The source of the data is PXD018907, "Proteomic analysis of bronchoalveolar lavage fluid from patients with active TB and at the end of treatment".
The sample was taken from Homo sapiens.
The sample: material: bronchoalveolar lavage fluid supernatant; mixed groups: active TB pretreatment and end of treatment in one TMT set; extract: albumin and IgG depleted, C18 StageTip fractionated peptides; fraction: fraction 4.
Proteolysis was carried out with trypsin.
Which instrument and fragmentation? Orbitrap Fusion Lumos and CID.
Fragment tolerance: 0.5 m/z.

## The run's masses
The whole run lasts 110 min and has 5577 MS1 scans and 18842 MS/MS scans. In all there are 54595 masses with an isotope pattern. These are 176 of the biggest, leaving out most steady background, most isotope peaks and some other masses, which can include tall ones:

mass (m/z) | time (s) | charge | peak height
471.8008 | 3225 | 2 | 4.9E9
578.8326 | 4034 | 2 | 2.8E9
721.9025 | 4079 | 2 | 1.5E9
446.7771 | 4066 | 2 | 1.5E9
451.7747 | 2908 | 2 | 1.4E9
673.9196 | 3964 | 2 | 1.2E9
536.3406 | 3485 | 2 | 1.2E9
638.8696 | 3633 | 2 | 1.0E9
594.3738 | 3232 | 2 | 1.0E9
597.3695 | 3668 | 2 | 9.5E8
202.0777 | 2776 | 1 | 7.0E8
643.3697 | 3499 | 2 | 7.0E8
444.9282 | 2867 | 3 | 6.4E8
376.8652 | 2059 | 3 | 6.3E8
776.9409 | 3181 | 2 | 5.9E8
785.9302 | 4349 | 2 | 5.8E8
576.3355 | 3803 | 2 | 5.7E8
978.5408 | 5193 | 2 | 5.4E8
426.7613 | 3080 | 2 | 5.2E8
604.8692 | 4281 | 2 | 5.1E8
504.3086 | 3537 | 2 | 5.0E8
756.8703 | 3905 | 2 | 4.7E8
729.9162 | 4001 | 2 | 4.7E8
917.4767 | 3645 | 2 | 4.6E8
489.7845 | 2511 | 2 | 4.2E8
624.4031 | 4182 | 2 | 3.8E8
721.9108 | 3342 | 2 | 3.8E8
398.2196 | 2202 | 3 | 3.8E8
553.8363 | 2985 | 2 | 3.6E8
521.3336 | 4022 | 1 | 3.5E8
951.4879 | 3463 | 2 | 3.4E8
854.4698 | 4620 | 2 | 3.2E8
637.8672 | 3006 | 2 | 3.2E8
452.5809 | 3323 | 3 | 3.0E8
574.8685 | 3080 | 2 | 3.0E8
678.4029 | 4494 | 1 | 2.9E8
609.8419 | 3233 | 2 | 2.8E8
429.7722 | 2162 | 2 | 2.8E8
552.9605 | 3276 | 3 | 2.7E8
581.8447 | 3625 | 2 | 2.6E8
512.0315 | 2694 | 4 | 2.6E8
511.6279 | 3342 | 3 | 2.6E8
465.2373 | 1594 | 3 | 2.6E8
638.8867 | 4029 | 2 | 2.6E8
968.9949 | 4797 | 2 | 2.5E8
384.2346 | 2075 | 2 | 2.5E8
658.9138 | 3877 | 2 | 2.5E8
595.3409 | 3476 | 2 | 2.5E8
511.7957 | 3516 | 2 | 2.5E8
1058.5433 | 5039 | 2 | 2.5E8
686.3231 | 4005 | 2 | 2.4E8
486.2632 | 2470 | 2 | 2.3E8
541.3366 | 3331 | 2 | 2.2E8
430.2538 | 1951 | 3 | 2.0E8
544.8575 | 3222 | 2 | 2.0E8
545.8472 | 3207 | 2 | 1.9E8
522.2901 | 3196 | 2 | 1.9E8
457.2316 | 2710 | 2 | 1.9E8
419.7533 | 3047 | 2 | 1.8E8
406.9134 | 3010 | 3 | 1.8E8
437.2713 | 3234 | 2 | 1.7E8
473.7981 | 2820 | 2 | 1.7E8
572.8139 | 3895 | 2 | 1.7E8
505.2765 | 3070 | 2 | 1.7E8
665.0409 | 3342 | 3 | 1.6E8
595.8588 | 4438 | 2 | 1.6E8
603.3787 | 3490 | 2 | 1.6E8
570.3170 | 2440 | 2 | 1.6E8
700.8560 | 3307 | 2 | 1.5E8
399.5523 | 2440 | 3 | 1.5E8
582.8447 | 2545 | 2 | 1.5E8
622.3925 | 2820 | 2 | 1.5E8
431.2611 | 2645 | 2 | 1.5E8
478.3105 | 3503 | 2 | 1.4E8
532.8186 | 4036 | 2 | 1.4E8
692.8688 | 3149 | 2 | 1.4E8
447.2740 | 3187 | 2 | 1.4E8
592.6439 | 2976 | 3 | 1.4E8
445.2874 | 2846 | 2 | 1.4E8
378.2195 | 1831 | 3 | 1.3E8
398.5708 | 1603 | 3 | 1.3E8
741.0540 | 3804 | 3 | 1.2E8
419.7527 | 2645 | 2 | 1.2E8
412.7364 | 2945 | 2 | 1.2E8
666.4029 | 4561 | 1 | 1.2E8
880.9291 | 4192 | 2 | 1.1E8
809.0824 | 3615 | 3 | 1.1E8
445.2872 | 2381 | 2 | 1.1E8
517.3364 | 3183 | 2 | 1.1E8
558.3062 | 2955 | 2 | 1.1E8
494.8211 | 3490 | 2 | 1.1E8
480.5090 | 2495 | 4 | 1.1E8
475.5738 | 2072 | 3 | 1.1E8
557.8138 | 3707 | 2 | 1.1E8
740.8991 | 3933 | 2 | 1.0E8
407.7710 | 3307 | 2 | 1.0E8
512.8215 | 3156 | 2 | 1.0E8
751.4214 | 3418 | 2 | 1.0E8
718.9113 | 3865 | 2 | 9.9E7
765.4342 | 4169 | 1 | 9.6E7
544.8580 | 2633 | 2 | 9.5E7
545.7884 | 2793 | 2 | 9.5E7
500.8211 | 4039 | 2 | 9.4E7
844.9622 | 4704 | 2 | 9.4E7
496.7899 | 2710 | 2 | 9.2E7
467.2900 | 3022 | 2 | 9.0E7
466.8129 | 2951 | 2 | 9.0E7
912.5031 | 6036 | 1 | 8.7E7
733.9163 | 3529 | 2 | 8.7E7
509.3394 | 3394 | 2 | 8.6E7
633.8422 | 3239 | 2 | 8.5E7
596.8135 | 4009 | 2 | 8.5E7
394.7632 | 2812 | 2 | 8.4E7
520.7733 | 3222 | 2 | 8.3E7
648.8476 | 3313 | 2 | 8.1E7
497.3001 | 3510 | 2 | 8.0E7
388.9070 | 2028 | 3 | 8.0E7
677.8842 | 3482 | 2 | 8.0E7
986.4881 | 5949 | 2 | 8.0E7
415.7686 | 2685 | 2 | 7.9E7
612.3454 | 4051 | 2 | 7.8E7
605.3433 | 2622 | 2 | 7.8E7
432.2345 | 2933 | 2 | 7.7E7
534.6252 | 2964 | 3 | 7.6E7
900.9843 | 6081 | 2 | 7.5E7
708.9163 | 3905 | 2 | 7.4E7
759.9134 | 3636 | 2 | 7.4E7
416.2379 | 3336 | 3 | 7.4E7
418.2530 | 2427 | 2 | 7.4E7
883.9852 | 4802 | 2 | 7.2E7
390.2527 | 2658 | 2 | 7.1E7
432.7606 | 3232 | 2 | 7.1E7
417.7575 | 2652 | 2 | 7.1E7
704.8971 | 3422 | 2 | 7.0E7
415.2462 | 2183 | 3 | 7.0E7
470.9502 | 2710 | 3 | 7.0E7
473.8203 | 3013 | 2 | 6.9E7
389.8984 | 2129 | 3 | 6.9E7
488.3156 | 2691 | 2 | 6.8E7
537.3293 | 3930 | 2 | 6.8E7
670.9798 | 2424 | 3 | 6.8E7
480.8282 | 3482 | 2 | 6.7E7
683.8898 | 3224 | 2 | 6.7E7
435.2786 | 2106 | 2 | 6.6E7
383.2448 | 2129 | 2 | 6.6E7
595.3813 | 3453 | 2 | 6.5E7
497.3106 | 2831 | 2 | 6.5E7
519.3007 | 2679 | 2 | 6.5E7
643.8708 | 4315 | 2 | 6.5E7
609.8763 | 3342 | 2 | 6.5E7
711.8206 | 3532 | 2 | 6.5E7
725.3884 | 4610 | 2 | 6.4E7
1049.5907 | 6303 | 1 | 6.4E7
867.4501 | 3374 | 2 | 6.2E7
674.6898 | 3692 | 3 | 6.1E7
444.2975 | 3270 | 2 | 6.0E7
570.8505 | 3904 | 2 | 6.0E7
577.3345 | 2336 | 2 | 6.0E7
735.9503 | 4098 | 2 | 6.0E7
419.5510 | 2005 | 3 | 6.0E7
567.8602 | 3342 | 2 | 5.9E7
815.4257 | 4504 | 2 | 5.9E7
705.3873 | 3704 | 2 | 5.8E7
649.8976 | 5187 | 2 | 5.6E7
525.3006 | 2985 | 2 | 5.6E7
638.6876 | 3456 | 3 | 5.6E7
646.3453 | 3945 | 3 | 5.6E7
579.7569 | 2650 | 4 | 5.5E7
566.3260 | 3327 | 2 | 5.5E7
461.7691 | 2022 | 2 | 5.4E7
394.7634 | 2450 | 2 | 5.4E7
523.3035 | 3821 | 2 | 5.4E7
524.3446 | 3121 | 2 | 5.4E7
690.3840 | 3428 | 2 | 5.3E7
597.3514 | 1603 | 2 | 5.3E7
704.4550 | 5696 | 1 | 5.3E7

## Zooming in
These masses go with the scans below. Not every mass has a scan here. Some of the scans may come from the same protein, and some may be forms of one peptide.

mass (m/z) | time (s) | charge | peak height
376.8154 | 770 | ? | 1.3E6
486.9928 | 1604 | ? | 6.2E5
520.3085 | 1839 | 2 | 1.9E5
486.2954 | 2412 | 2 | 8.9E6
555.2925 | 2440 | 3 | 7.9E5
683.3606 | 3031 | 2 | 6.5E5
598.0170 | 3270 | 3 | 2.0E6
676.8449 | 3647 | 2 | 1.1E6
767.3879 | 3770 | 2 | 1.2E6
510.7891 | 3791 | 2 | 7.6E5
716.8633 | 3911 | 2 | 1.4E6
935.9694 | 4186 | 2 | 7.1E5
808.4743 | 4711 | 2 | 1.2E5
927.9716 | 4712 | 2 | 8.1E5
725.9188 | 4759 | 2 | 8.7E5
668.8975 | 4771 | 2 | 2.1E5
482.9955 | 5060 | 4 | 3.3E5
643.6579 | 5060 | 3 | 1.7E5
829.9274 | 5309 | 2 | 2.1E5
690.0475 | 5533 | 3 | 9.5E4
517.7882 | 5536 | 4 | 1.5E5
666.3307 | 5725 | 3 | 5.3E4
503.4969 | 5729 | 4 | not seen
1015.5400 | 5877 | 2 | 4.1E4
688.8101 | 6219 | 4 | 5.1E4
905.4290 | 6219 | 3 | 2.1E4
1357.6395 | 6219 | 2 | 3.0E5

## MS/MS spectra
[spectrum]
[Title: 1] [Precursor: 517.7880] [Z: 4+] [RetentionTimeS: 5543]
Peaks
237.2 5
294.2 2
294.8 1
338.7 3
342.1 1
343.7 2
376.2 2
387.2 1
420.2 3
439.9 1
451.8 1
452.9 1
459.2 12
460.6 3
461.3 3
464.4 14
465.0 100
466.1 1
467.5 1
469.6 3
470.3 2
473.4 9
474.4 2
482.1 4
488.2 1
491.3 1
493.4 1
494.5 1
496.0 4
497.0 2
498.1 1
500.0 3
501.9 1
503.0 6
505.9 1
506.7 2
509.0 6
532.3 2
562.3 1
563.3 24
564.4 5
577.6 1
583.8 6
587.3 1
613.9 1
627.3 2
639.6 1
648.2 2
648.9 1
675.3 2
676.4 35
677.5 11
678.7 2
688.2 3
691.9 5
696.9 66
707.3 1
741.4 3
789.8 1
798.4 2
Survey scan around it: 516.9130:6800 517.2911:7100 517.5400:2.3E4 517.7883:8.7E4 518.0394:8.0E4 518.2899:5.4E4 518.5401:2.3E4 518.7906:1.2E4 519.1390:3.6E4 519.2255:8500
Suggested sequence: [TMT6plex]-VYALPEDLVEVNPK[TMT6plex] and an aluminium ion in place of three protons (+23.958 Da), position not fixed by the fragments (90%)
Ion assignments:
* 473.4 = y(2)
* 237.2 = y(2)++
* 583.8 = y(8)++
* 696.9 = y(10)++
* 563.3 = b(3)
* 676.4 = b(4)
* 691.9 = b(10)++
* 741.4 = b(11)++
* 798.4 = b(12)++
* 464.4 = a(2)
* 474.4 = y(2) iso1
* 564.4 = b(3) iso1
* 677.5 = b(4) iso1

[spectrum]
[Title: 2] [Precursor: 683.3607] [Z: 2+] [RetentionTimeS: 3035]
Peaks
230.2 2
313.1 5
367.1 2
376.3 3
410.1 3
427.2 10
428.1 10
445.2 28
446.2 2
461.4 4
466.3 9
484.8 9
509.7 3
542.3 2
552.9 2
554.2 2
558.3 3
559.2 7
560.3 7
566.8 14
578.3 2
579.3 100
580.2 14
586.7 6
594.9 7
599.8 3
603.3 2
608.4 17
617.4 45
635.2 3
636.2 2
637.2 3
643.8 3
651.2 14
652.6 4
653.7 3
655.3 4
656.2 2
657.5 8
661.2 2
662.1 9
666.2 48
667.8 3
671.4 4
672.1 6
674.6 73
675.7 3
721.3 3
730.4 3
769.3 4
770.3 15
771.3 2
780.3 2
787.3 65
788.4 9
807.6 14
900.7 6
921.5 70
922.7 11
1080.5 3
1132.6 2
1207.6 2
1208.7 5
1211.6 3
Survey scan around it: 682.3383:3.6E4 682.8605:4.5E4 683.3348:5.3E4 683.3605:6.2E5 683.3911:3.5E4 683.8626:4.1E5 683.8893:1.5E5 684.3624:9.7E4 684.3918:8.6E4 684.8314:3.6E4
Suggested sequence: [TMT6plex]-HVIPMNPNTN (99%)
Ion assignments:
* 445.2 = y(4)
* 559.2 = y(5)
* 787.3 = y(7)
* 367.1 = b(1)
* 466.3 = b(2)
* 579.3 = b(3)
* 807.6 = b(5)
* 921.5 = b(6)
* 1132.6 = b(8)
* 566.8 = b(8)++
* 617.4 = b(9)++
* 427.2 = y(4)-H2O
* 428.1 = y(4)-NH3
* 542.3 = y(5)-NH3
* 769.3 = y(7)-H2O
* 770.3 = y(7)-NH3
* 608.4 = b(9)-H2O++
* 674.6 = parent-H2O++
* 446.2 = y(4) iso1
* 580.2 = b(3) iso1
* 771.3 = y(7)-NH3 iso1
* 788.4 = y(7) iso1

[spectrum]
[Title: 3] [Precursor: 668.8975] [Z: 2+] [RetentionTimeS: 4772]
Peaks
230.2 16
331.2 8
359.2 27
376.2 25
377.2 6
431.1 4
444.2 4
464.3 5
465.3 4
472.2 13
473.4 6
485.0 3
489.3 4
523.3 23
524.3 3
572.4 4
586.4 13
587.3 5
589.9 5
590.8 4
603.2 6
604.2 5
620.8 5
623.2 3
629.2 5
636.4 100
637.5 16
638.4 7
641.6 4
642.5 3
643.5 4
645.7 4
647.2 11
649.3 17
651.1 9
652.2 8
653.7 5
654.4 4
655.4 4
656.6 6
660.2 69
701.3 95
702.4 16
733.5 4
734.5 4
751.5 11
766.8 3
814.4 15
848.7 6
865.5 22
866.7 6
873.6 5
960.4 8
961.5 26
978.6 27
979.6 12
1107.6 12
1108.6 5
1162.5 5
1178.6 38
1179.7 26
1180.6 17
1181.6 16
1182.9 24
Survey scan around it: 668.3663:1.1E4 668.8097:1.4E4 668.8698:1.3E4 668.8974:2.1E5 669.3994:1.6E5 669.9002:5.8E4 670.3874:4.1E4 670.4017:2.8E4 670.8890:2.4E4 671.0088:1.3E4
Suggested sequence: [TMT6plex]-ELNDLFK[TMT6plex] (99%)
Ion assignments:
* 376.2 = y(1)
* 523.3 = y(2)
* 636.4 = y(3)
* 751.5 = y(4)
* 865.5 = y(5)
* 978.6 = y(6)
* 359.2 = b(1)
* 472.2 = b(2)
* 586.4 = b(3)
* 701.3 = b(4)
* 814.4 = b(5)
* 961.5 = b(6)
* 733.5 = y(4)-H2O
* 331.2 = a(1)
* 444.2 = a(2)
* 660.2 = parent-H2O++
* 377.2 = y(1) iso1
* 473.4 = b(2) iso1
* 524.3 = y(2) iso1
* 587.3 = b(3) iso1
* 637.5 = y(3) iso1
* 702.4 = b(4) iso1
* 979.6 = y(6) iso1

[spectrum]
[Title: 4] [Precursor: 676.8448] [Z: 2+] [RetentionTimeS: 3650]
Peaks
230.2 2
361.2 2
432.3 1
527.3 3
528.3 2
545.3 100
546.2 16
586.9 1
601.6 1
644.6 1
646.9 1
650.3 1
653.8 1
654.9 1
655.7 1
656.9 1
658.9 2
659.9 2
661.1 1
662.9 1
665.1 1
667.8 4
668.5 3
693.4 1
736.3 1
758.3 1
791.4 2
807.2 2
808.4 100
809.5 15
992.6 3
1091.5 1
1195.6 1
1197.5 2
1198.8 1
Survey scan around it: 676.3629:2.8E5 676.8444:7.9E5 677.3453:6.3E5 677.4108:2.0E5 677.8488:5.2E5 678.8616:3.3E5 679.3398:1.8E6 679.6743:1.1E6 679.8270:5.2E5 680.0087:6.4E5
Suggested sequence: [TMT6plex]-MANFDPSVSR (99%)
Ion assignments:
* 545.3 = y(5)
* 546.2 = b(3)
* 808.4 = b(5)
* 1091.5 = b(8)
* 527.3 = y(5)-H2O
* 667.8 = parent-H2O++
* 809.5 = b(5) iso1

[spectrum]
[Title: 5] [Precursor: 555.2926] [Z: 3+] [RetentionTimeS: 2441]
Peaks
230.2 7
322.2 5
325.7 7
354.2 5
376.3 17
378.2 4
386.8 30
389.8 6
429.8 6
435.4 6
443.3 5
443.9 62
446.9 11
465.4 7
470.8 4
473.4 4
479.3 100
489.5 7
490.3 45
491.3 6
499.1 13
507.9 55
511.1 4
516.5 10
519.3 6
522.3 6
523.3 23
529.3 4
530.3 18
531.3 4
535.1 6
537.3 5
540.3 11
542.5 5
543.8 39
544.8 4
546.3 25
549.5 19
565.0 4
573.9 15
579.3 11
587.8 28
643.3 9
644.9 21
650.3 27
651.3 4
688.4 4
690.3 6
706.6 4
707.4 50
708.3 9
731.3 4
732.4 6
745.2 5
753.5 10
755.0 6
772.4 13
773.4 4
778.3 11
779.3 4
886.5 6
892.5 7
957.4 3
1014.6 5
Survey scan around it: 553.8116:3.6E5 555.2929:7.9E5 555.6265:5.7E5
Suggested sequence: [TMT6plex]-YHLENAGC[Carbamidomethyl]NK[TMT6plex] (99%)
Ion assignments:
* 376.3 = y(1)
* 490.3 = y(2)
* 650.3 = y(3)
* 707.4 = y(4)
* 354.2 = y(4)++
* 778.3 = y(5)
* 389.8 = y(5)++
* 892.5 = y(6)
* 446.9 = y(6)++
* 530.3 = b(2)
* 643.3 = b(3)
* 322.2 = b(3)++
* 772.4 = b(4)
* 386.8 = b(4)++
* 886.5 = b(5)
* 443.9 = b(5)++
* 957.4 = b(6)
* 479.3 = b(6)++
* 1014.6 = b(7)
* 507.9 = b(7)++
* 587.8 = b(8)++
* 644.9 = b(9)++
* 690.3 = y(4)-NH3
* 549.5 = parent-H2O+++
* 491.3 = y(2) iso1
* 531.3 = b(2) iso1
* 651.3 = y(3) iso1
* 708.3 = y(4) iso1
* 773.4 = b(4) iso1
* 779.3 = y(5) iso1

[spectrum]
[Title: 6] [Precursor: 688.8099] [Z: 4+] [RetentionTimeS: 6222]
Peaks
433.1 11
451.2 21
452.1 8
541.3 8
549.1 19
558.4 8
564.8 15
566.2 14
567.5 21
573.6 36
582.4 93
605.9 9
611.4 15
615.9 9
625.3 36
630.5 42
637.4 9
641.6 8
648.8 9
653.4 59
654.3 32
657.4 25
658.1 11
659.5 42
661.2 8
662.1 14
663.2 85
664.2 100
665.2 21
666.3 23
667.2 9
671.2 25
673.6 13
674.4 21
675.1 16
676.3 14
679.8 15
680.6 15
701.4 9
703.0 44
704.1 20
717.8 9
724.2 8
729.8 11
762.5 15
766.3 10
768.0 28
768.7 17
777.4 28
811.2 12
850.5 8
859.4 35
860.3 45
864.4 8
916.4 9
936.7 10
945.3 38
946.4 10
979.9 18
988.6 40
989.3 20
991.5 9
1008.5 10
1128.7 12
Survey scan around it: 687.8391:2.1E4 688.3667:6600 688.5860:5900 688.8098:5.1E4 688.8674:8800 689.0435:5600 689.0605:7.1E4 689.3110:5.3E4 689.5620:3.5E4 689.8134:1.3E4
Suggested sequence: [TMT6plex]-DGFDISGNPWIC[Carbamidomethyl]DQNLSDLYR with a calcium ion in place of two protons (+37.947 Da); the site is not settled (90%)
Ion assignments:
* 451.2 = y(3)
* 566.2 = y(4)
* 653.4 = y(5)
* 766.3 = y(6)
* 1008.5 = y(8)
* 661.2 = y(10)++
* 717.8 = y(11)++
* 811.2 = y(12)++
* 859.4 = y(13)++
* 916.4 = y(14)++
* 945.3 = y(15)++
* 988.6 = y(16)++
* 664.2 = b(4)
* 777.4 = b(5)
* 864.4 = b(6)
* 850.5 = y(13)-H2O++
* 452.1 = y(3) iso1
* 654.3 = y(5) iso1
* 665.2 = b(4) iso1

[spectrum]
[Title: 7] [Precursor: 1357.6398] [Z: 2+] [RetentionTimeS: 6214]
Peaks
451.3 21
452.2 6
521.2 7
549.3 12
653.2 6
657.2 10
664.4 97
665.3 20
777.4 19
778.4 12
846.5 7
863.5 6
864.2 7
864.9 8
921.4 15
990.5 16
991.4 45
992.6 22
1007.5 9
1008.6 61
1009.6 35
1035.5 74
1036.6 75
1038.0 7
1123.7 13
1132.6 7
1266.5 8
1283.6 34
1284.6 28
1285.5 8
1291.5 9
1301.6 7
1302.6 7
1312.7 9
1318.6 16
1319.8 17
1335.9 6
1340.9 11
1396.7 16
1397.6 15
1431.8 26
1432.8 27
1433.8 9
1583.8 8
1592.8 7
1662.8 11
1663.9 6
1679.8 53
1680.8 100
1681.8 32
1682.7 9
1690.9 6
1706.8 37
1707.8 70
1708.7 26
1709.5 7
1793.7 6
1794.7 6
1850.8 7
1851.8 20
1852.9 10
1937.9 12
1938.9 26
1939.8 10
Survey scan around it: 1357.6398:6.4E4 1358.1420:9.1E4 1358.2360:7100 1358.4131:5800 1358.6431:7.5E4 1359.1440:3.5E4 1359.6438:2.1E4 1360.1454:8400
Against scan 6, the neutral mass is about 37.95 Da lighter. The peaks in common include that scan's b(4), b(5), y(3), y(5) and y(8).
Suggested sequence: [TMT6plex]-DGFDISGNPWIC[Carbamidomethyl]DQNLSDLYR (99%)
Ion assignments:
* 451.3 = y(3)
* 653.2 = y(5)
* 1008.6 = y(8)
* 1123.7 = y(9)
* 1283.6 = y(10)
* 1396.7 = y(11)
* 1679.8 = y(13)
* 1793.7 = y(14)
* 1850.8 = y(15)
* 1937.9 = y(16)
* 664.4 = b(4)
* 777.4 = b(5)
* 921.4 = b(7)
* 1035.5 = b(8)
* 1132.6 = b(9)
* 1318.6 = b(10)
* 1431.8 = b(11)
* 1706.8 = b(13)
* 863.5 = y(7)-NH3
* 990.5 = y(8)-H2O
* 1266.5 = y(10)-NH3
* 1662.8 = y(13)-NH3
* 846.5 = b(6)-H2O
* 1301.6 = b(10)-NH3
* 521.2 = a(3)
* 1007.5 = a(8)
* 549.3 = b(3) or y(4)-NH3
* 452.2 = y(3) iso1
* 665.3 = b(4) iso1
* 778.4 = b(5) iso1
* 1009.6 = y(8) iso1
* 1284.6 = y(10) iso1
* 1302.6 = b(10)-NH3 iso1
* 1397.6 = y(11) iso1
* 1432.8 = b(11) iso1
* 1663.9 = y(13)-NH3 iso1
* 1794.7 = y(14) iso1

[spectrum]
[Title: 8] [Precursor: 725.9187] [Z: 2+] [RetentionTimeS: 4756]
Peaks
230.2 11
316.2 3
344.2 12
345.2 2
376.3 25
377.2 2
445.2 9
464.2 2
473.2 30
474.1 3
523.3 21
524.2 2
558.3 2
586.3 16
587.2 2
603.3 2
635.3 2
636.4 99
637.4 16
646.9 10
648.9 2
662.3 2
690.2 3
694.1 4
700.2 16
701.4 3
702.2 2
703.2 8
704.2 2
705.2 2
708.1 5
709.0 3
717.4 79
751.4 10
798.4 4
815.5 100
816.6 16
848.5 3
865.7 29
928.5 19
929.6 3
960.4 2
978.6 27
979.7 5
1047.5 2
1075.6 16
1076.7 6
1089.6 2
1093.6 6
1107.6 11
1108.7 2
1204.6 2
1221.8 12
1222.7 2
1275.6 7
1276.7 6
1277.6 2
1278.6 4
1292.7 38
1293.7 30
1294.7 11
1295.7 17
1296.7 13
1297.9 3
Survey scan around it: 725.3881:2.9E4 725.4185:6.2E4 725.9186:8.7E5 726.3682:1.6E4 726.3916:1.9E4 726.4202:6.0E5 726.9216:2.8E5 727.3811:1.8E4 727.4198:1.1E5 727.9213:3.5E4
Against scan 3, this peptide measures about 114.04 Da heavier. Shared peaks include scan 3's y(1), y(2), y(3), y(4), y(5) and y(6). Shifted by that mass: that scan's b(1) to 473.2 (b(2) here), b(2) to 586.3 (b(3) here), b(4) to 815.5 (b(5) here), b(5) to 928.5 (b(6) here), b(6) to 1075.6 (b(7) here).
Suggested sequence: [TMT6plex]-NELNDLFK[TMT6plex] (99%)
Ion assignments:
* 376.3 = y(1)
* 523.3 = y(2)
* 636.4 = y(3)
* 751.4 = y(4)
* 865.7 = y(5)
* 978.6 = y(6)
* 1107.6 = y(7)
* 344.2 = b(1)
* 473.2 = b(2)
* 586.3 = b(3)
* 815.5 = b(5)
* 928.5 = b(6)
* 1075.6 = b(7)
* 848.5 = y(5)-NH3
* 1089.6 = y(7)-H2O
* 798.4 = b(5)-NH3
* 316.2 = a(1)
* 445.2 = a(2)
* 558.3 = a(3)
* 1047.5 = a(7)
* 717.4 = parent-H2O++
* 377.2 = y(1) iso1
* 474.1 = b(2) iso1
* 524.2 = y(2) iso1
* 587.2 = b(3) iso1
* 637.4 = y(3) iso1
* 816.6 = b(5) iso1
* 929.6 = b(6) iso1
* 979.7 = y(6) iso1
* 1076.7 = b(7) iso1
* 1108.7 = y(7) iso1

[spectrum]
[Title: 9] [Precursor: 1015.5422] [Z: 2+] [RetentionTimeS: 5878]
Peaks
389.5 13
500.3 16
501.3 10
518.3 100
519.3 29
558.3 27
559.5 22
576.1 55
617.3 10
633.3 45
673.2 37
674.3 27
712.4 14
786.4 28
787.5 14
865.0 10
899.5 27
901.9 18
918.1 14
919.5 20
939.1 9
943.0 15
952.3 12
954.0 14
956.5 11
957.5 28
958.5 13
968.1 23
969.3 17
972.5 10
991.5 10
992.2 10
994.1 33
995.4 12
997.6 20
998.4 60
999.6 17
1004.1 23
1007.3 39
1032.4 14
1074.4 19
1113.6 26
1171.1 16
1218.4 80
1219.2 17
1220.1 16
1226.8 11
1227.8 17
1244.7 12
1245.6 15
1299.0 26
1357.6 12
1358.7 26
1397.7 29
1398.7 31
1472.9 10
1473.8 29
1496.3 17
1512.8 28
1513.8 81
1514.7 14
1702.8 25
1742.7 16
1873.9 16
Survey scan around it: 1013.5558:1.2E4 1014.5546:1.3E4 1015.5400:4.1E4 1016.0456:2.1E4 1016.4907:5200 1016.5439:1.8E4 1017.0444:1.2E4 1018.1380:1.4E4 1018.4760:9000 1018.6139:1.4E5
Suggested sequence: [TMT6plex]-VNDDIIVNWVN[Deamidated]ETLR (99%)
Ion assignments:
* 518.3 = y(4)
* 633.3 = y(5)
* 1032.4 = y(8)
* 1244.7 = y(10)
* 1472.9 = y(12)
* 558.3 = b(3)
* 673.2 = b(4)
* 786.4 = b(5)
* 899.5 = b(6)
* 998.4 = b(7)
* 1397.7 = b(10)
* 1512.8 = b(11)
* 500.3 = y(4)-H2O
* 1113.6 = y(9)-H2O
* 519.3 = y(4) iso1
* 787.5 = b(5) iso1
* 999.6 = b(7) iso1
* 1398.7 = b(10) iso1

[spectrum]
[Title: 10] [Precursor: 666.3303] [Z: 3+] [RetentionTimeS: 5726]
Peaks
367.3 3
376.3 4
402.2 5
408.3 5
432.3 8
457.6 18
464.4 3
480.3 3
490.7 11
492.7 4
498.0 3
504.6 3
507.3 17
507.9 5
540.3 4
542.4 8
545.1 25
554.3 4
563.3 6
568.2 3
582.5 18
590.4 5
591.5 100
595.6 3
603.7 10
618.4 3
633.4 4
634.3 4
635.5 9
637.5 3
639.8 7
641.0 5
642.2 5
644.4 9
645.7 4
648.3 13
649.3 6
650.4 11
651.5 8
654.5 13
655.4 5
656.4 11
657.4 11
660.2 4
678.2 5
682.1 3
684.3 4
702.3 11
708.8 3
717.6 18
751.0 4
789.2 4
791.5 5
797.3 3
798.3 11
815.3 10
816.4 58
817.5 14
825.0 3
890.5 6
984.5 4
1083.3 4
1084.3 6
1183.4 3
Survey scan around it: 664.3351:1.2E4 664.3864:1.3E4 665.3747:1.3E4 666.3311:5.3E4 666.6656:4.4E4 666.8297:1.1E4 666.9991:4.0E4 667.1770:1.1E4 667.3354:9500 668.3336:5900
Suggested sequence: [TMT6plex]-GDEEGVPAVVIDMSGLR plus an aluminium ion in place of three protons (+23.958 Da), site not determined (90%)
Ion assignments:
* 432.3 = y(4)
* 563.3 = y(5)
* 702.3 = y(6)
* 815.3 = y(7)
* 457.6 = y(8)++
* 507.3 = y(9)++
* 591.5 = y(11)++
* 402.2 = b(2)
* 660.2 = b(4)
* 816.4 = b(6)
* 984.5 = b(8)
* 648.3 = b(11)++
* 684.3 = y(6)-H2O
* 797.3 = y(7)-H2O
* 582.5 = y(11)-H2O++
* 817.5 = b(6) iso1

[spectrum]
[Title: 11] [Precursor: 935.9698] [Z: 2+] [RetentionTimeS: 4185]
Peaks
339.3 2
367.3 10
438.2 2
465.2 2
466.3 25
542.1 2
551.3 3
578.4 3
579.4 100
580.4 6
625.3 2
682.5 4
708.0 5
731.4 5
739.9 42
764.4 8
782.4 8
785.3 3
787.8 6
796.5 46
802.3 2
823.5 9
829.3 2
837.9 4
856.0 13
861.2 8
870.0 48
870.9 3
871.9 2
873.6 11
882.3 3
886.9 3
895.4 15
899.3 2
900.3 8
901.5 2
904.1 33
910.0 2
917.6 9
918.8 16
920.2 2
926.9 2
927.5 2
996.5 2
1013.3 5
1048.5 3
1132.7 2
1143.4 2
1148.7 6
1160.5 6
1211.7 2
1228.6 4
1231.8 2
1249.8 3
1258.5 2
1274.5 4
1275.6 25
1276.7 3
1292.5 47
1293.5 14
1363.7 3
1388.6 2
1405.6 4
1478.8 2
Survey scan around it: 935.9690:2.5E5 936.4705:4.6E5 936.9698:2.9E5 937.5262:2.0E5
Against scan 2, the neutral mass is about 505.22 Da heavier. The peaks in common include that scan's b(1), b(2) and b(3). Shifted by that mass, divided by the ion's charge: that scan's b(9)++ to 870.0 (b(13)++ here), y(7) to 1292.5 (y(11) here).
Suggested sequence: [TMT6plex]-HVIPM[Oxidation]NPNTNDLFN (98%)
Ion assignments:
* 1048.5 = y(9)
* 1292.5 = y(11)
* 1405.6 = y(12)
* 367.3 = b(1)
* 466.3 = b(2)
* 579.4 = b(3)
* 823.5 = b(5)
* 1148.7 = b(8)
* 1249.8 = b(9)
* 625.3 = b(9)++
* 1363.7 = b(10)
* 1478.8 = b(11)
* 739.9 = b(11)++
* 796.5 = b(12)++
* 870.0 = b(13)++
* 1274.5 = y(11)-H2O
* 1275.6 = y(11)-NH3
* 1388.6 = y(12)-NH3
* 1231.8 = b(9)-H2O
* 339.3 = a(1)
* 438.2 = a(2)
* 580.4 = b(3) iso1
* 1276.7 = y(11)-NH3 iso1
* 1293.5 = y(11) iso1

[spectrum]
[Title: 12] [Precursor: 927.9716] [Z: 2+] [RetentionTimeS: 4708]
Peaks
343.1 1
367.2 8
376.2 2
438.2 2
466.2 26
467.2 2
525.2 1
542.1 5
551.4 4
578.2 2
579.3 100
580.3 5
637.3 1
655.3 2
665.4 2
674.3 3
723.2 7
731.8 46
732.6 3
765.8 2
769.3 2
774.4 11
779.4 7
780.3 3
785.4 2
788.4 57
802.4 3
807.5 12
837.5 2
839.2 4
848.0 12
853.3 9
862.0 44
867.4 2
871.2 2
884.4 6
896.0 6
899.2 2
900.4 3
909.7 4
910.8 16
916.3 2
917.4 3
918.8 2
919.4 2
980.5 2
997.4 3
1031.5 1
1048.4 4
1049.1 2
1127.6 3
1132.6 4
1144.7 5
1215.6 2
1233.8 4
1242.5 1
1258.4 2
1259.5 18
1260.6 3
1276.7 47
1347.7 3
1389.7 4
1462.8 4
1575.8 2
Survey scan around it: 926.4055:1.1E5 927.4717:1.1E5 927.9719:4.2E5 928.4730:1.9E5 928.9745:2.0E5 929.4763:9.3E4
Relative to scan 11, the neutral mass is about 16.00 Da lighter. Recurring here: that scan's b(1), b(2), b(3) and y(9). Shifted by that mass: that scan's b(5) to 807.5, b(8) to 1132.6, b(9) to 1233.8, b(10) to 1347.7, b(11) to 1462.8.
Suggested sequence: [TMT6plex]-HVIPMNPNTNDLFN (99%)
Ion assignments:
* 723.2 = y(6)
* 1048.4 = y(9)
* 1276.7 = y(11)
* 1389.7 = y(12)
* 367.2 = b(1)
* 466.2 = b(2)
* 579.3 = b(3)
* 807.5 = b(5)
* 1132.6 = b(8)
* 1233.8 = b(9)
* 1347.7 = b(10)
* 1462.8 = b(11)
* 731.8 = b(11)++
* 1575.8 = b(12)
* 788.4 = b(12)++
* 862.0 = b(13)++
* 916.3 = y(8)-H2O
* 917.4 = y(8)-NH3
* 1258.4 = y(11)-H2O
* 1259.5 = y(11)-NH3
* 1215.6 = b(9)-H2O
* 438.2 = a(2)
* 551.4 = a(3)
* 779.4 = a(5)
* 853.3 = b(13)-H2O++ or b(13)-NH3++
* 467.2 = b(2) iso1
* 580.3 = b(3) iso1
* 1260.6 = y(11)-NH3 iso1

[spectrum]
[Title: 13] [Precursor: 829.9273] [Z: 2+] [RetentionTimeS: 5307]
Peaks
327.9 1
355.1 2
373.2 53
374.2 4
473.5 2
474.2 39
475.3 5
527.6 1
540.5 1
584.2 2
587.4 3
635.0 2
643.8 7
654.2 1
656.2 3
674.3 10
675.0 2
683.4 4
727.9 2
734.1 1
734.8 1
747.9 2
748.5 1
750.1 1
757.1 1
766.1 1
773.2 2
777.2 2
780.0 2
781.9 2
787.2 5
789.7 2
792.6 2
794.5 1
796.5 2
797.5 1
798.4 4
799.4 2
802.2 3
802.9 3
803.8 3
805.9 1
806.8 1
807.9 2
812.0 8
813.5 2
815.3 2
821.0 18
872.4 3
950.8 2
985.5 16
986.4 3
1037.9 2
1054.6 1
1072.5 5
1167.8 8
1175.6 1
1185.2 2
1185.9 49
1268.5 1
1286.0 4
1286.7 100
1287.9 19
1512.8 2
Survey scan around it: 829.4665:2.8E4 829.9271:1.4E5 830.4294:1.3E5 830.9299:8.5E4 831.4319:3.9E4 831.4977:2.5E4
Suggested sequence: [TMT6plex]-YAASSYLSLTPEQ (99%)
Ion assignments:
* 373.2 = y(3)
* 474.2 = y(4)
* 587.4 = y(5)
* 674.3 = y(6)
* 872.4 = b(6)
* 985.5 = b(7)
* 1072.5 = b(8)
* 1286.7 = b(10)
* 1512.8 = b(12)
* 355.1 = y(3)-H2O
* 656.2 = y(6)-H2O
* 821.0 = parent-H2O++
* 374.2 = y(3) iso1
* 475.3 = y(4) iso1
* 986.4 = b(7) iso1
* 1287.9 = b(10) iso1

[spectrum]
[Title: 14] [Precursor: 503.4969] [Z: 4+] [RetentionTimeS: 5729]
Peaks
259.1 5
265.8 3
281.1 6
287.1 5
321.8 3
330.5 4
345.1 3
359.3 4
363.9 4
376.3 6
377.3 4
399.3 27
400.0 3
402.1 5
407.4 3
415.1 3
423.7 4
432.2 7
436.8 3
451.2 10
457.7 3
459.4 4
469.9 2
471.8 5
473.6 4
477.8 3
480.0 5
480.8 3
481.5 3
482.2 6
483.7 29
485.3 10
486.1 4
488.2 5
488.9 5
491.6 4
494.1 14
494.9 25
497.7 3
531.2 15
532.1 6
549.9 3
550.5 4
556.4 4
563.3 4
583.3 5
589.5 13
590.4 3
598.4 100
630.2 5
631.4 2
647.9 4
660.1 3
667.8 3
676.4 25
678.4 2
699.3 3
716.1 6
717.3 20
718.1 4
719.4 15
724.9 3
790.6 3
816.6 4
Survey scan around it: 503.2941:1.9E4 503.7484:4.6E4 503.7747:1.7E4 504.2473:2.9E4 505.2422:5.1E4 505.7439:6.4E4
Relative to scan 10, this peptide measures about 13.99 Da heavier. The peaks in common include that scan's b(2), y(4) and y(5). Moved by the same mass, divided by the ion's charge: that scan's y(11)++ to 598.4.
Suggested sequence: [TMT6plex]-GDEEGVPAVVIDMSGLR, carrying a calcium ion in place of two protons (+37.947 Da) at an undetermined site (90%)
Ion assignments:
* 345.1 = y(3)
* 432.2 = y(4)
* 563.3 = y(5)
* 598.4 = y(11)++
* 676.4 = y(13)++
* 287.1 = b(1)
* 402.1 = b(2)
* 531.2 = b(3)
* 717.3 = b(5)
* 589.5 = y(11)-H2O++
* 483.7 = b(8)-H2O++
* 259.1 = a(1)
* 532.1 = b(3) iso1
* 718.1 = b(5) iso1

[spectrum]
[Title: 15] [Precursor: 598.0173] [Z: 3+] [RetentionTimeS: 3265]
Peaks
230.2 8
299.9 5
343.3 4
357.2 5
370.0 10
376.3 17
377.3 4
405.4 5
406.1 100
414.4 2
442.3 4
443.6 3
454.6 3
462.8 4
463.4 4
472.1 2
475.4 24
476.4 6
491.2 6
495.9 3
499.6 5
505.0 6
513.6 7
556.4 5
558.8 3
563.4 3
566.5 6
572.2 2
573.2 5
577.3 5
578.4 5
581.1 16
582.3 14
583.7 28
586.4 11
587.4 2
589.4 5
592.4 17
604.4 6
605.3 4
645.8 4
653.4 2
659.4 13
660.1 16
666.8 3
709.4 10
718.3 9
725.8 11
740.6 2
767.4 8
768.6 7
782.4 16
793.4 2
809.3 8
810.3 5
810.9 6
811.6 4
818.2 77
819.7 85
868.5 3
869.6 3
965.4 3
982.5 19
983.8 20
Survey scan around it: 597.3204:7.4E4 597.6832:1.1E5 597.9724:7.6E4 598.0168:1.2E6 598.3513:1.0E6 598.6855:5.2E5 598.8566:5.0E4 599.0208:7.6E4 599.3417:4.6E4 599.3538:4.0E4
Suggested sequence: [TMT6plex]-IVRPDNTYEVK[TMT6plex] (99%)
Ion assignments:
* 376.3 = y(1)
* 475.4 = y(2)
* 604.4 = y(3)
* 767.4 = y(4)
* 868.5 = y(5)
* 982.5 = y(6)
* 725.8 = y(10)++
* 343.3 = b(1)
* 442.3 = b(2)
* 406.1 = b(5)++
* 462.8 = b(6)++
* 659.4 = b(9)++
* 709.4 = b(10)++
* 414.4 = a(2)
* 592.4 = parent-H2O+++
* 377.3 = y(1) iso1
* 476.4 = y(2) iso1

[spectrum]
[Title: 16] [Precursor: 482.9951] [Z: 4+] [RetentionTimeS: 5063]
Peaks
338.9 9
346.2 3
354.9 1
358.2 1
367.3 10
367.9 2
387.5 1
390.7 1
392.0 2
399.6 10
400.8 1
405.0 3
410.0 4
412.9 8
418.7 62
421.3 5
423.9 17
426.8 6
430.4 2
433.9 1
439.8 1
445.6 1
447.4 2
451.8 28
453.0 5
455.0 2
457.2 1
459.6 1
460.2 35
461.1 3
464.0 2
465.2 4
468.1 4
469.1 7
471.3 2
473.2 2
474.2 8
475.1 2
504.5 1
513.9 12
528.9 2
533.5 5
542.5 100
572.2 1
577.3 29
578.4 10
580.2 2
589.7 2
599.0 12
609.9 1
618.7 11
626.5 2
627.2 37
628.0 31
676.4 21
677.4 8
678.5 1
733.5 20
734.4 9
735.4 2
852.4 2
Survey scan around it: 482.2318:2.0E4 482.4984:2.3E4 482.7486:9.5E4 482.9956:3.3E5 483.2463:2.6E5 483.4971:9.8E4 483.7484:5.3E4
Suggested sequence: [TMT6plex]-FSLVGIGGQDLNEGNR and an aluminium ion in place of three protons (+23.958 Da), position not fixed by the fragments (90%)
Ion assignments:
* 346.2 = y(3)
* 421.3 = y(7)++
* 513.9 = y(9)++
* 542.5 = y(10)++
* 599.0 = y(11)++
* 627.2 = y(12)++
* 577.3 = b(3)
* 676.4 = b(4)
* 338.9 = b(4)++
* 367.3 = b(5)++
* 423.9 = b(6)++
* 733.5 = b(5) or y(14)++
* 578.4 = b(3) iso1
* 677.4 = b(4) iso1

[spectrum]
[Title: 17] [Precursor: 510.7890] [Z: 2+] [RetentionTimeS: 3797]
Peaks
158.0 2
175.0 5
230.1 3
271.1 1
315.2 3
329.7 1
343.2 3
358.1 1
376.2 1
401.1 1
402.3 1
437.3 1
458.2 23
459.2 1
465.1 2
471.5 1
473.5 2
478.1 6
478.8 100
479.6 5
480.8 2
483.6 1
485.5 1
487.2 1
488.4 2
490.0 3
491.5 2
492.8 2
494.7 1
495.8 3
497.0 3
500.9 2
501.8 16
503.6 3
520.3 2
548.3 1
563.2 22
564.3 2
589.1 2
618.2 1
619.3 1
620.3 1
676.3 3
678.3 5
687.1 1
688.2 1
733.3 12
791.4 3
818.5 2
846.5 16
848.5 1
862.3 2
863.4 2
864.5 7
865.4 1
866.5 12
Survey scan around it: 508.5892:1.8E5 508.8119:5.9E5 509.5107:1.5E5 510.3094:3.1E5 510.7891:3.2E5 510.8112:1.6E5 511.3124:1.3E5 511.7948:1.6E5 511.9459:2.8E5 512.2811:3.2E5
Suggested sequence: [TMT6plex]-IDMSGLR (99%)
Ion assignments:
* 175.0 = y(1)
* 563.2 = y(5)
* 678.3 = y(6)
* 343.2 = b(1)
* 458.2 = b(2)
* 676.3 = b(4)
* 733.3 = b(5)
* 846.5 = b(6)
* 315.2 = a(1)
* 501.8 = parent-H2O++
* 459.2 = b(2) iso1
* 564.3 = y(5) iso1

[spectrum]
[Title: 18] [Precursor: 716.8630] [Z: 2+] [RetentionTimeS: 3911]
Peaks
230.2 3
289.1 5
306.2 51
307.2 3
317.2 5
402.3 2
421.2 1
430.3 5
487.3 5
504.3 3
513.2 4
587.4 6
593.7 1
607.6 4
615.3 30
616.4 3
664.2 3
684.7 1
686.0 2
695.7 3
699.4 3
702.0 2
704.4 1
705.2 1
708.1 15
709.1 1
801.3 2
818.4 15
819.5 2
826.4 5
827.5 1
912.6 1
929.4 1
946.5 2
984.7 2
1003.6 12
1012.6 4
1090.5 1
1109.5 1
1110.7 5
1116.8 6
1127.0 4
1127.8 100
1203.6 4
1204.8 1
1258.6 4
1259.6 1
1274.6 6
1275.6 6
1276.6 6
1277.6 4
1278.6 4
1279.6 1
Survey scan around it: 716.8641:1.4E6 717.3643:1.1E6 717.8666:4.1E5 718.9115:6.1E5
Suggested sequence: [TMT6plex]-SLGQPNWDMR (99%)
Ion assignments:
* 306.2 = y(2)
* 421.2 = y(3)
* 818.4 = y(6)
* 1003.6 = y(8)
* 317.2 = b(1)
* 430.3 = b(2)
* 487.3 = b(3)
* 615.3 = b(4)
* 826.4 = b(6)
* 1012.6 = b(7)
* 1127.8 = b(8)
* 1258.6 = b(9)
* 801.3 = y(6)-NH3
* 1110.7 = b(8)-NH3
* 587.4 = a(4)
* 708.1 = parent-H2O++
* 616.4 = b(4) iso1
* 819.5 = y(6) iso1
* 827.5 = b(6) iso1
* 1259.6 = b(9) iso1

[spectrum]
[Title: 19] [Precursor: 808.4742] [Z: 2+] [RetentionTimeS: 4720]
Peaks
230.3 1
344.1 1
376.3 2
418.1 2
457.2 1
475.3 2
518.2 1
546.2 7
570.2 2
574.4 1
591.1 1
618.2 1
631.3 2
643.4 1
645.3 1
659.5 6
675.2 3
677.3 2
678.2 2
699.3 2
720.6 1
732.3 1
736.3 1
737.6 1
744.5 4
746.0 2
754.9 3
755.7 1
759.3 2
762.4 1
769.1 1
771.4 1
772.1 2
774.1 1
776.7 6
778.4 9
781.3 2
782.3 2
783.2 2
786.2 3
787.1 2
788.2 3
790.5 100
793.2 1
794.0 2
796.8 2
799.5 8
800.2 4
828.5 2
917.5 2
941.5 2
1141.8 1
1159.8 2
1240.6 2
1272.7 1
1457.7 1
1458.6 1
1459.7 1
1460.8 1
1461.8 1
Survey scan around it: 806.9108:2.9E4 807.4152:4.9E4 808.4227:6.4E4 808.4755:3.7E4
Suggested sequence: [TMT6plex]-NILEEIGGGQK[TMT6plex] (90%)
Ion assignments:
* 376.3 = y(1)
* 675.2 = y(5)
* 788.2 = y(6)
* 917.5 = y(7)
* 699.3 = b(4)
* 799.5 = parent-H2O++

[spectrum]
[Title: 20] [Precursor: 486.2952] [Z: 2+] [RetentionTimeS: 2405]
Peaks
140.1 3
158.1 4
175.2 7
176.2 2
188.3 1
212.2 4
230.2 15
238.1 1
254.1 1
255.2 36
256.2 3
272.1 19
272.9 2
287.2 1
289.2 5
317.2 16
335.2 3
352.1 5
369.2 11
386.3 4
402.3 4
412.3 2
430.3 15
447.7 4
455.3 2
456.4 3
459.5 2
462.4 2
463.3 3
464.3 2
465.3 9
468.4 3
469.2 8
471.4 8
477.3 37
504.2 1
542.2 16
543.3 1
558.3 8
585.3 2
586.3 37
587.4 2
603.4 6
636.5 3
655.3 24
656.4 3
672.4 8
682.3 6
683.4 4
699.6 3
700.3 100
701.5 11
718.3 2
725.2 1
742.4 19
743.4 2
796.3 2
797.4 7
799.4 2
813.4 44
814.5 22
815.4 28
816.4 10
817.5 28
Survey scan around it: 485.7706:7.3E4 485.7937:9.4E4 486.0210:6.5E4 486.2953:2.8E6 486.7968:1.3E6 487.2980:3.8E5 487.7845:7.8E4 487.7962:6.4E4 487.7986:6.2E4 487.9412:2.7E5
Suggested sequence: [TMT6plex]-SLGVNPR (98%)
Ion assignments:
* 175.2 = y(1)
* 272.1 = y(2)
* 386.3 = y(3)
* 542.2 = y(5)
* 655.3 = y(6)
* 317.2 = b(1)
* 430.3 = b(2)
* 586.3 = b(4)
* 700.3 = b(5)
* 797.4 = b(6)
* 158.1 = y(1)-NH3
* 369.2 = y(3)-NH3
* 412.3 = b(2)-H2O
* 469.2 = b(3)-H2O
* 682.3 = b(5)-H2O
* 289.2 = a(1)
* 402.3 = a(2)
* 558.3 = a(4)
* 672.4 = a(5)
* 477.3 = parent-H2O++
* 543.3 = y(5) iso1
* 587.4 = b(4) iso1
* 656.4 = y(6) iso1
* 701.5 = b(5) iso1

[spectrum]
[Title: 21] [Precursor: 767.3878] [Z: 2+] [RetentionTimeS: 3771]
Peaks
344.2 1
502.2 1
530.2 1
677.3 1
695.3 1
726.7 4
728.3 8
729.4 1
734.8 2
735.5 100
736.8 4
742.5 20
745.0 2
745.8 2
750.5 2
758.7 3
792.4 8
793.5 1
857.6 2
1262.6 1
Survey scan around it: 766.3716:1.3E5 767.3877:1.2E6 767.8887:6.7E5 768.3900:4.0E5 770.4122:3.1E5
Suggested sequence: [TMT6plex]-NWM[Oxidation]N[Deamidated]SLGVNPR (98%)
Ion assignments:
* 742.5 = y(7)
* 857.6 = y(8)
* 344.2 = b(1)
* 792.4 = b(4)
* 1262.6 = b(9)
* 758.7 = parent-H2O++
* 793.5 = b(4) iso1

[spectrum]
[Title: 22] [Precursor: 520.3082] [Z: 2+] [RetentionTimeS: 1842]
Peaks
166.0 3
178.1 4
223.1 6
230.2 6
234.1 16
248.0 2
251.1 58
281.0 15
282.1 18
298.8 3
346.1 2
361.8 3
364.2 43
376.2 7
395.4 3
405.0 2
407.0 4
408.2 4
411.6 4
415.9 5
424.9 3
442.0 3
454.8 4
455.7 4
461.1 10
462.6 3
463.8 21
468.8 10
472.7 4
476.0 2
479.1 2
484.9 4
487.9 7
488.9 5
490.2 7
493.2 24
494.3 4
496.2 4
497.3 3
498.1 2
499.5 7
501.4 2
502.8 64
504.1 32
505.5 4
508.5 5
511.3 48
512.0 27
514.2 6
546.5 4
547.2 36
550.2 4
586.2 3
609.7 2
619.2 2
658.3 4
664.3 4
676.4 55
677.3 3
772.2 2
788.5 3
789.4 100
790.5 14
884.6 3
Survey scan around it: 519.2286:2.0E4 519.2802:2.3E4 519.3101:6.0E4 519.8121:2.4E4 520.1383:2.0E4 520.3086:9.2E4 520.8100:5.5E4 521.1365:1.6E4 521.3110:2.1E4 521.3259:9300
Suggested sequence: LHLEGNK[TMT6plex] (99%)
Ion assignments:
* 376.2 = y(1)
* 547.2 = y(3)
* 676.4 = y(4)
* 789.4 = y(5)
* 463.8 = y(6)++
* 251.1 = b(2)
* 364.2 = b(3)
* 493.2 = b(4)
* 550.2 = b(5)
* 664.3 = b(6)
* 658.3 = y(4)-H2O
* 234.1 = b(2)-NH3
* 346.1 = b(3)-H2O
* 223.1 = a(2)
* 511.3 = parent-H2O++
* 494.3 = b(4) iso1
* 677.3 = y(4) iso1
* 790.5 = y(5) iso1

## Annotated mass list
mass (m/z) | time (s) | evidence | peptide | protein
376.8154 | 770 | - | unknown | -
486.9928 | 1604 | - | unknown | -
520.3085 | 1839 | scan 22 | LHLEGNK[TMT6plex] | LRG1
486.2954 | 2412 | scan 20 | [TMT6plex]-SLGVNPR | LCP1
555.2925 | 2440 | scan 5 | [TMT6plex]-YHLENAGC[Carbamidomethyl]NK[TMT6plex] | LCP1
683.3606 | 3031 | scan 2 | [TMT6plex]-HVIPMNPNTN | LCP1
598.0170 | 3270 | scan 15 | [TMT6plex]-IVRPDNTYEVK[TMT6plex] | CALR
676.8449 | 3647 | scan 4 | [TMT6plex]-MANFDPSVSR | PLXDC2
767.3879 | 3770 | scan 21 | [TMT6plex]-NWM[Oxidation]N[Deamidated]SLGVNPR | LCP1
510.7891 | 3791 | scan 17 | [TMT6plex]-IDMSGLR | LCP1
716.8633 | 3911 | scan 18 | [TMT6plex]-SLGQPNWDMR | LRG1
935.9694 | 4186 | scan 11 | [TMT6plex]-HVIPM[Oxidation]NPNTNDLFN | LCP1
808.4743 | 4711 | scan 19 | [TMT6plex]-NILEEIGGGQK[TMT6plex] | LCP1
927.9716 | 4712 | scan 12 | [TMT6plex]-HVIPMNPNTNDLFN | LCP1
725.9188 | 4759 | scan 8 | [TMT6plex]-NELNDLFK[TMT6plex] | LCP1
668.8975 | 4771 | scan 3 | [TMT6plex]-ELNDLFK[TMT6plex] | LCP1
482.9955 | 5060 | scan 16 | [TMT6plex]-FSLVGIGGQDLNEGNR and an aluminium ion in place of three protons (+23.958 Da), position not fixed by the fragments | LCP1
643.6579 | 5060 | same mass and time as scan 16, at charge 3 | [TMT6plex]-FSLVGIGGQDLNEGNR + an aluminium ion in place of three protons (+23.958 Da) (site open) | LCP1
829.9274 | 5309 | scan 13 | [TMT6plex]-YAASSYLSLTPEQ | Immunoglobulin lambda-1 light chain (P0DOX8) (or a close relative)
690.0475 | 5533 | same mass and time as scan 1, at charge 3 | [TMT6plex]-VYALPEDLVEVNPK[TMT6plex] and an aluminium ion in place of three protons (+23.958 Da), position not fixed by the fragments | LCP1
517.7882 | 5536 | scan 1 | [TMT6plex]-VYALPEDLVEVNPK[TMT6plex] plus an aluminium ion in place of three protons (+23.958 Da), site not determined | LCP1
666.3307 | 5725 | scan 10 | [TMT6plex]-GDEEGVPAVVIDMSGLR + an aluminium ion in place of three protons (+23.958 Da) (site open) | LCP1
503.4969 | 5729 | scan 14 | [TMT6plex]-GDEEGVPAVVIDMSGLR, carrying a calcium ion in place of two protons (+37.947 Da) at an undetermined site | LCP1
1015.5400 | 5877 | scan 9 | [TMT6plex]-VNDDIIVNWVN[Deamidated]ETLR | LCP1
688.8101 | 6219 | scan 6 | [TMT6plex]-DGFDISGNPWIC[Carbamidomethyl]DQNLSDLYR with a calcium ion in place of two protons (+37.947 Da); the site is not settled | LRG1
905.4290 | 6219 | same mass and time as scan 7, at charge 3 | [TMT6plex]-DGFDISGNPWIC[Carbamidomethyl]DQNLSDLYR | LRG1
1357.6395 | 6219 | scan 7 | [TMT6plex]-DGFDISGNPWIC[Carbamidomethyl]DQNLSDLYR | LRG1

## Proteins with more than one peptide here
- Scans 1, 2, 3, 5, 8, 9, 10, 11, 12, 14, 16, 17, 19, 20 and 21: 13 peptides of Plastin-2 (LCP1, P13796). These scans cover residues 32-39, 142-155, 276-285, 310-326, 402-412, 473-488, 505-530 and 597-610 of its 627 residues.
- Scans 6, 7, 18 and 22: 3 peptides of Leucine-rich alpha-2-glycoprotein (LRG1, P02750). These scans cover residues 217-223 and 282-312 of its 347 residues.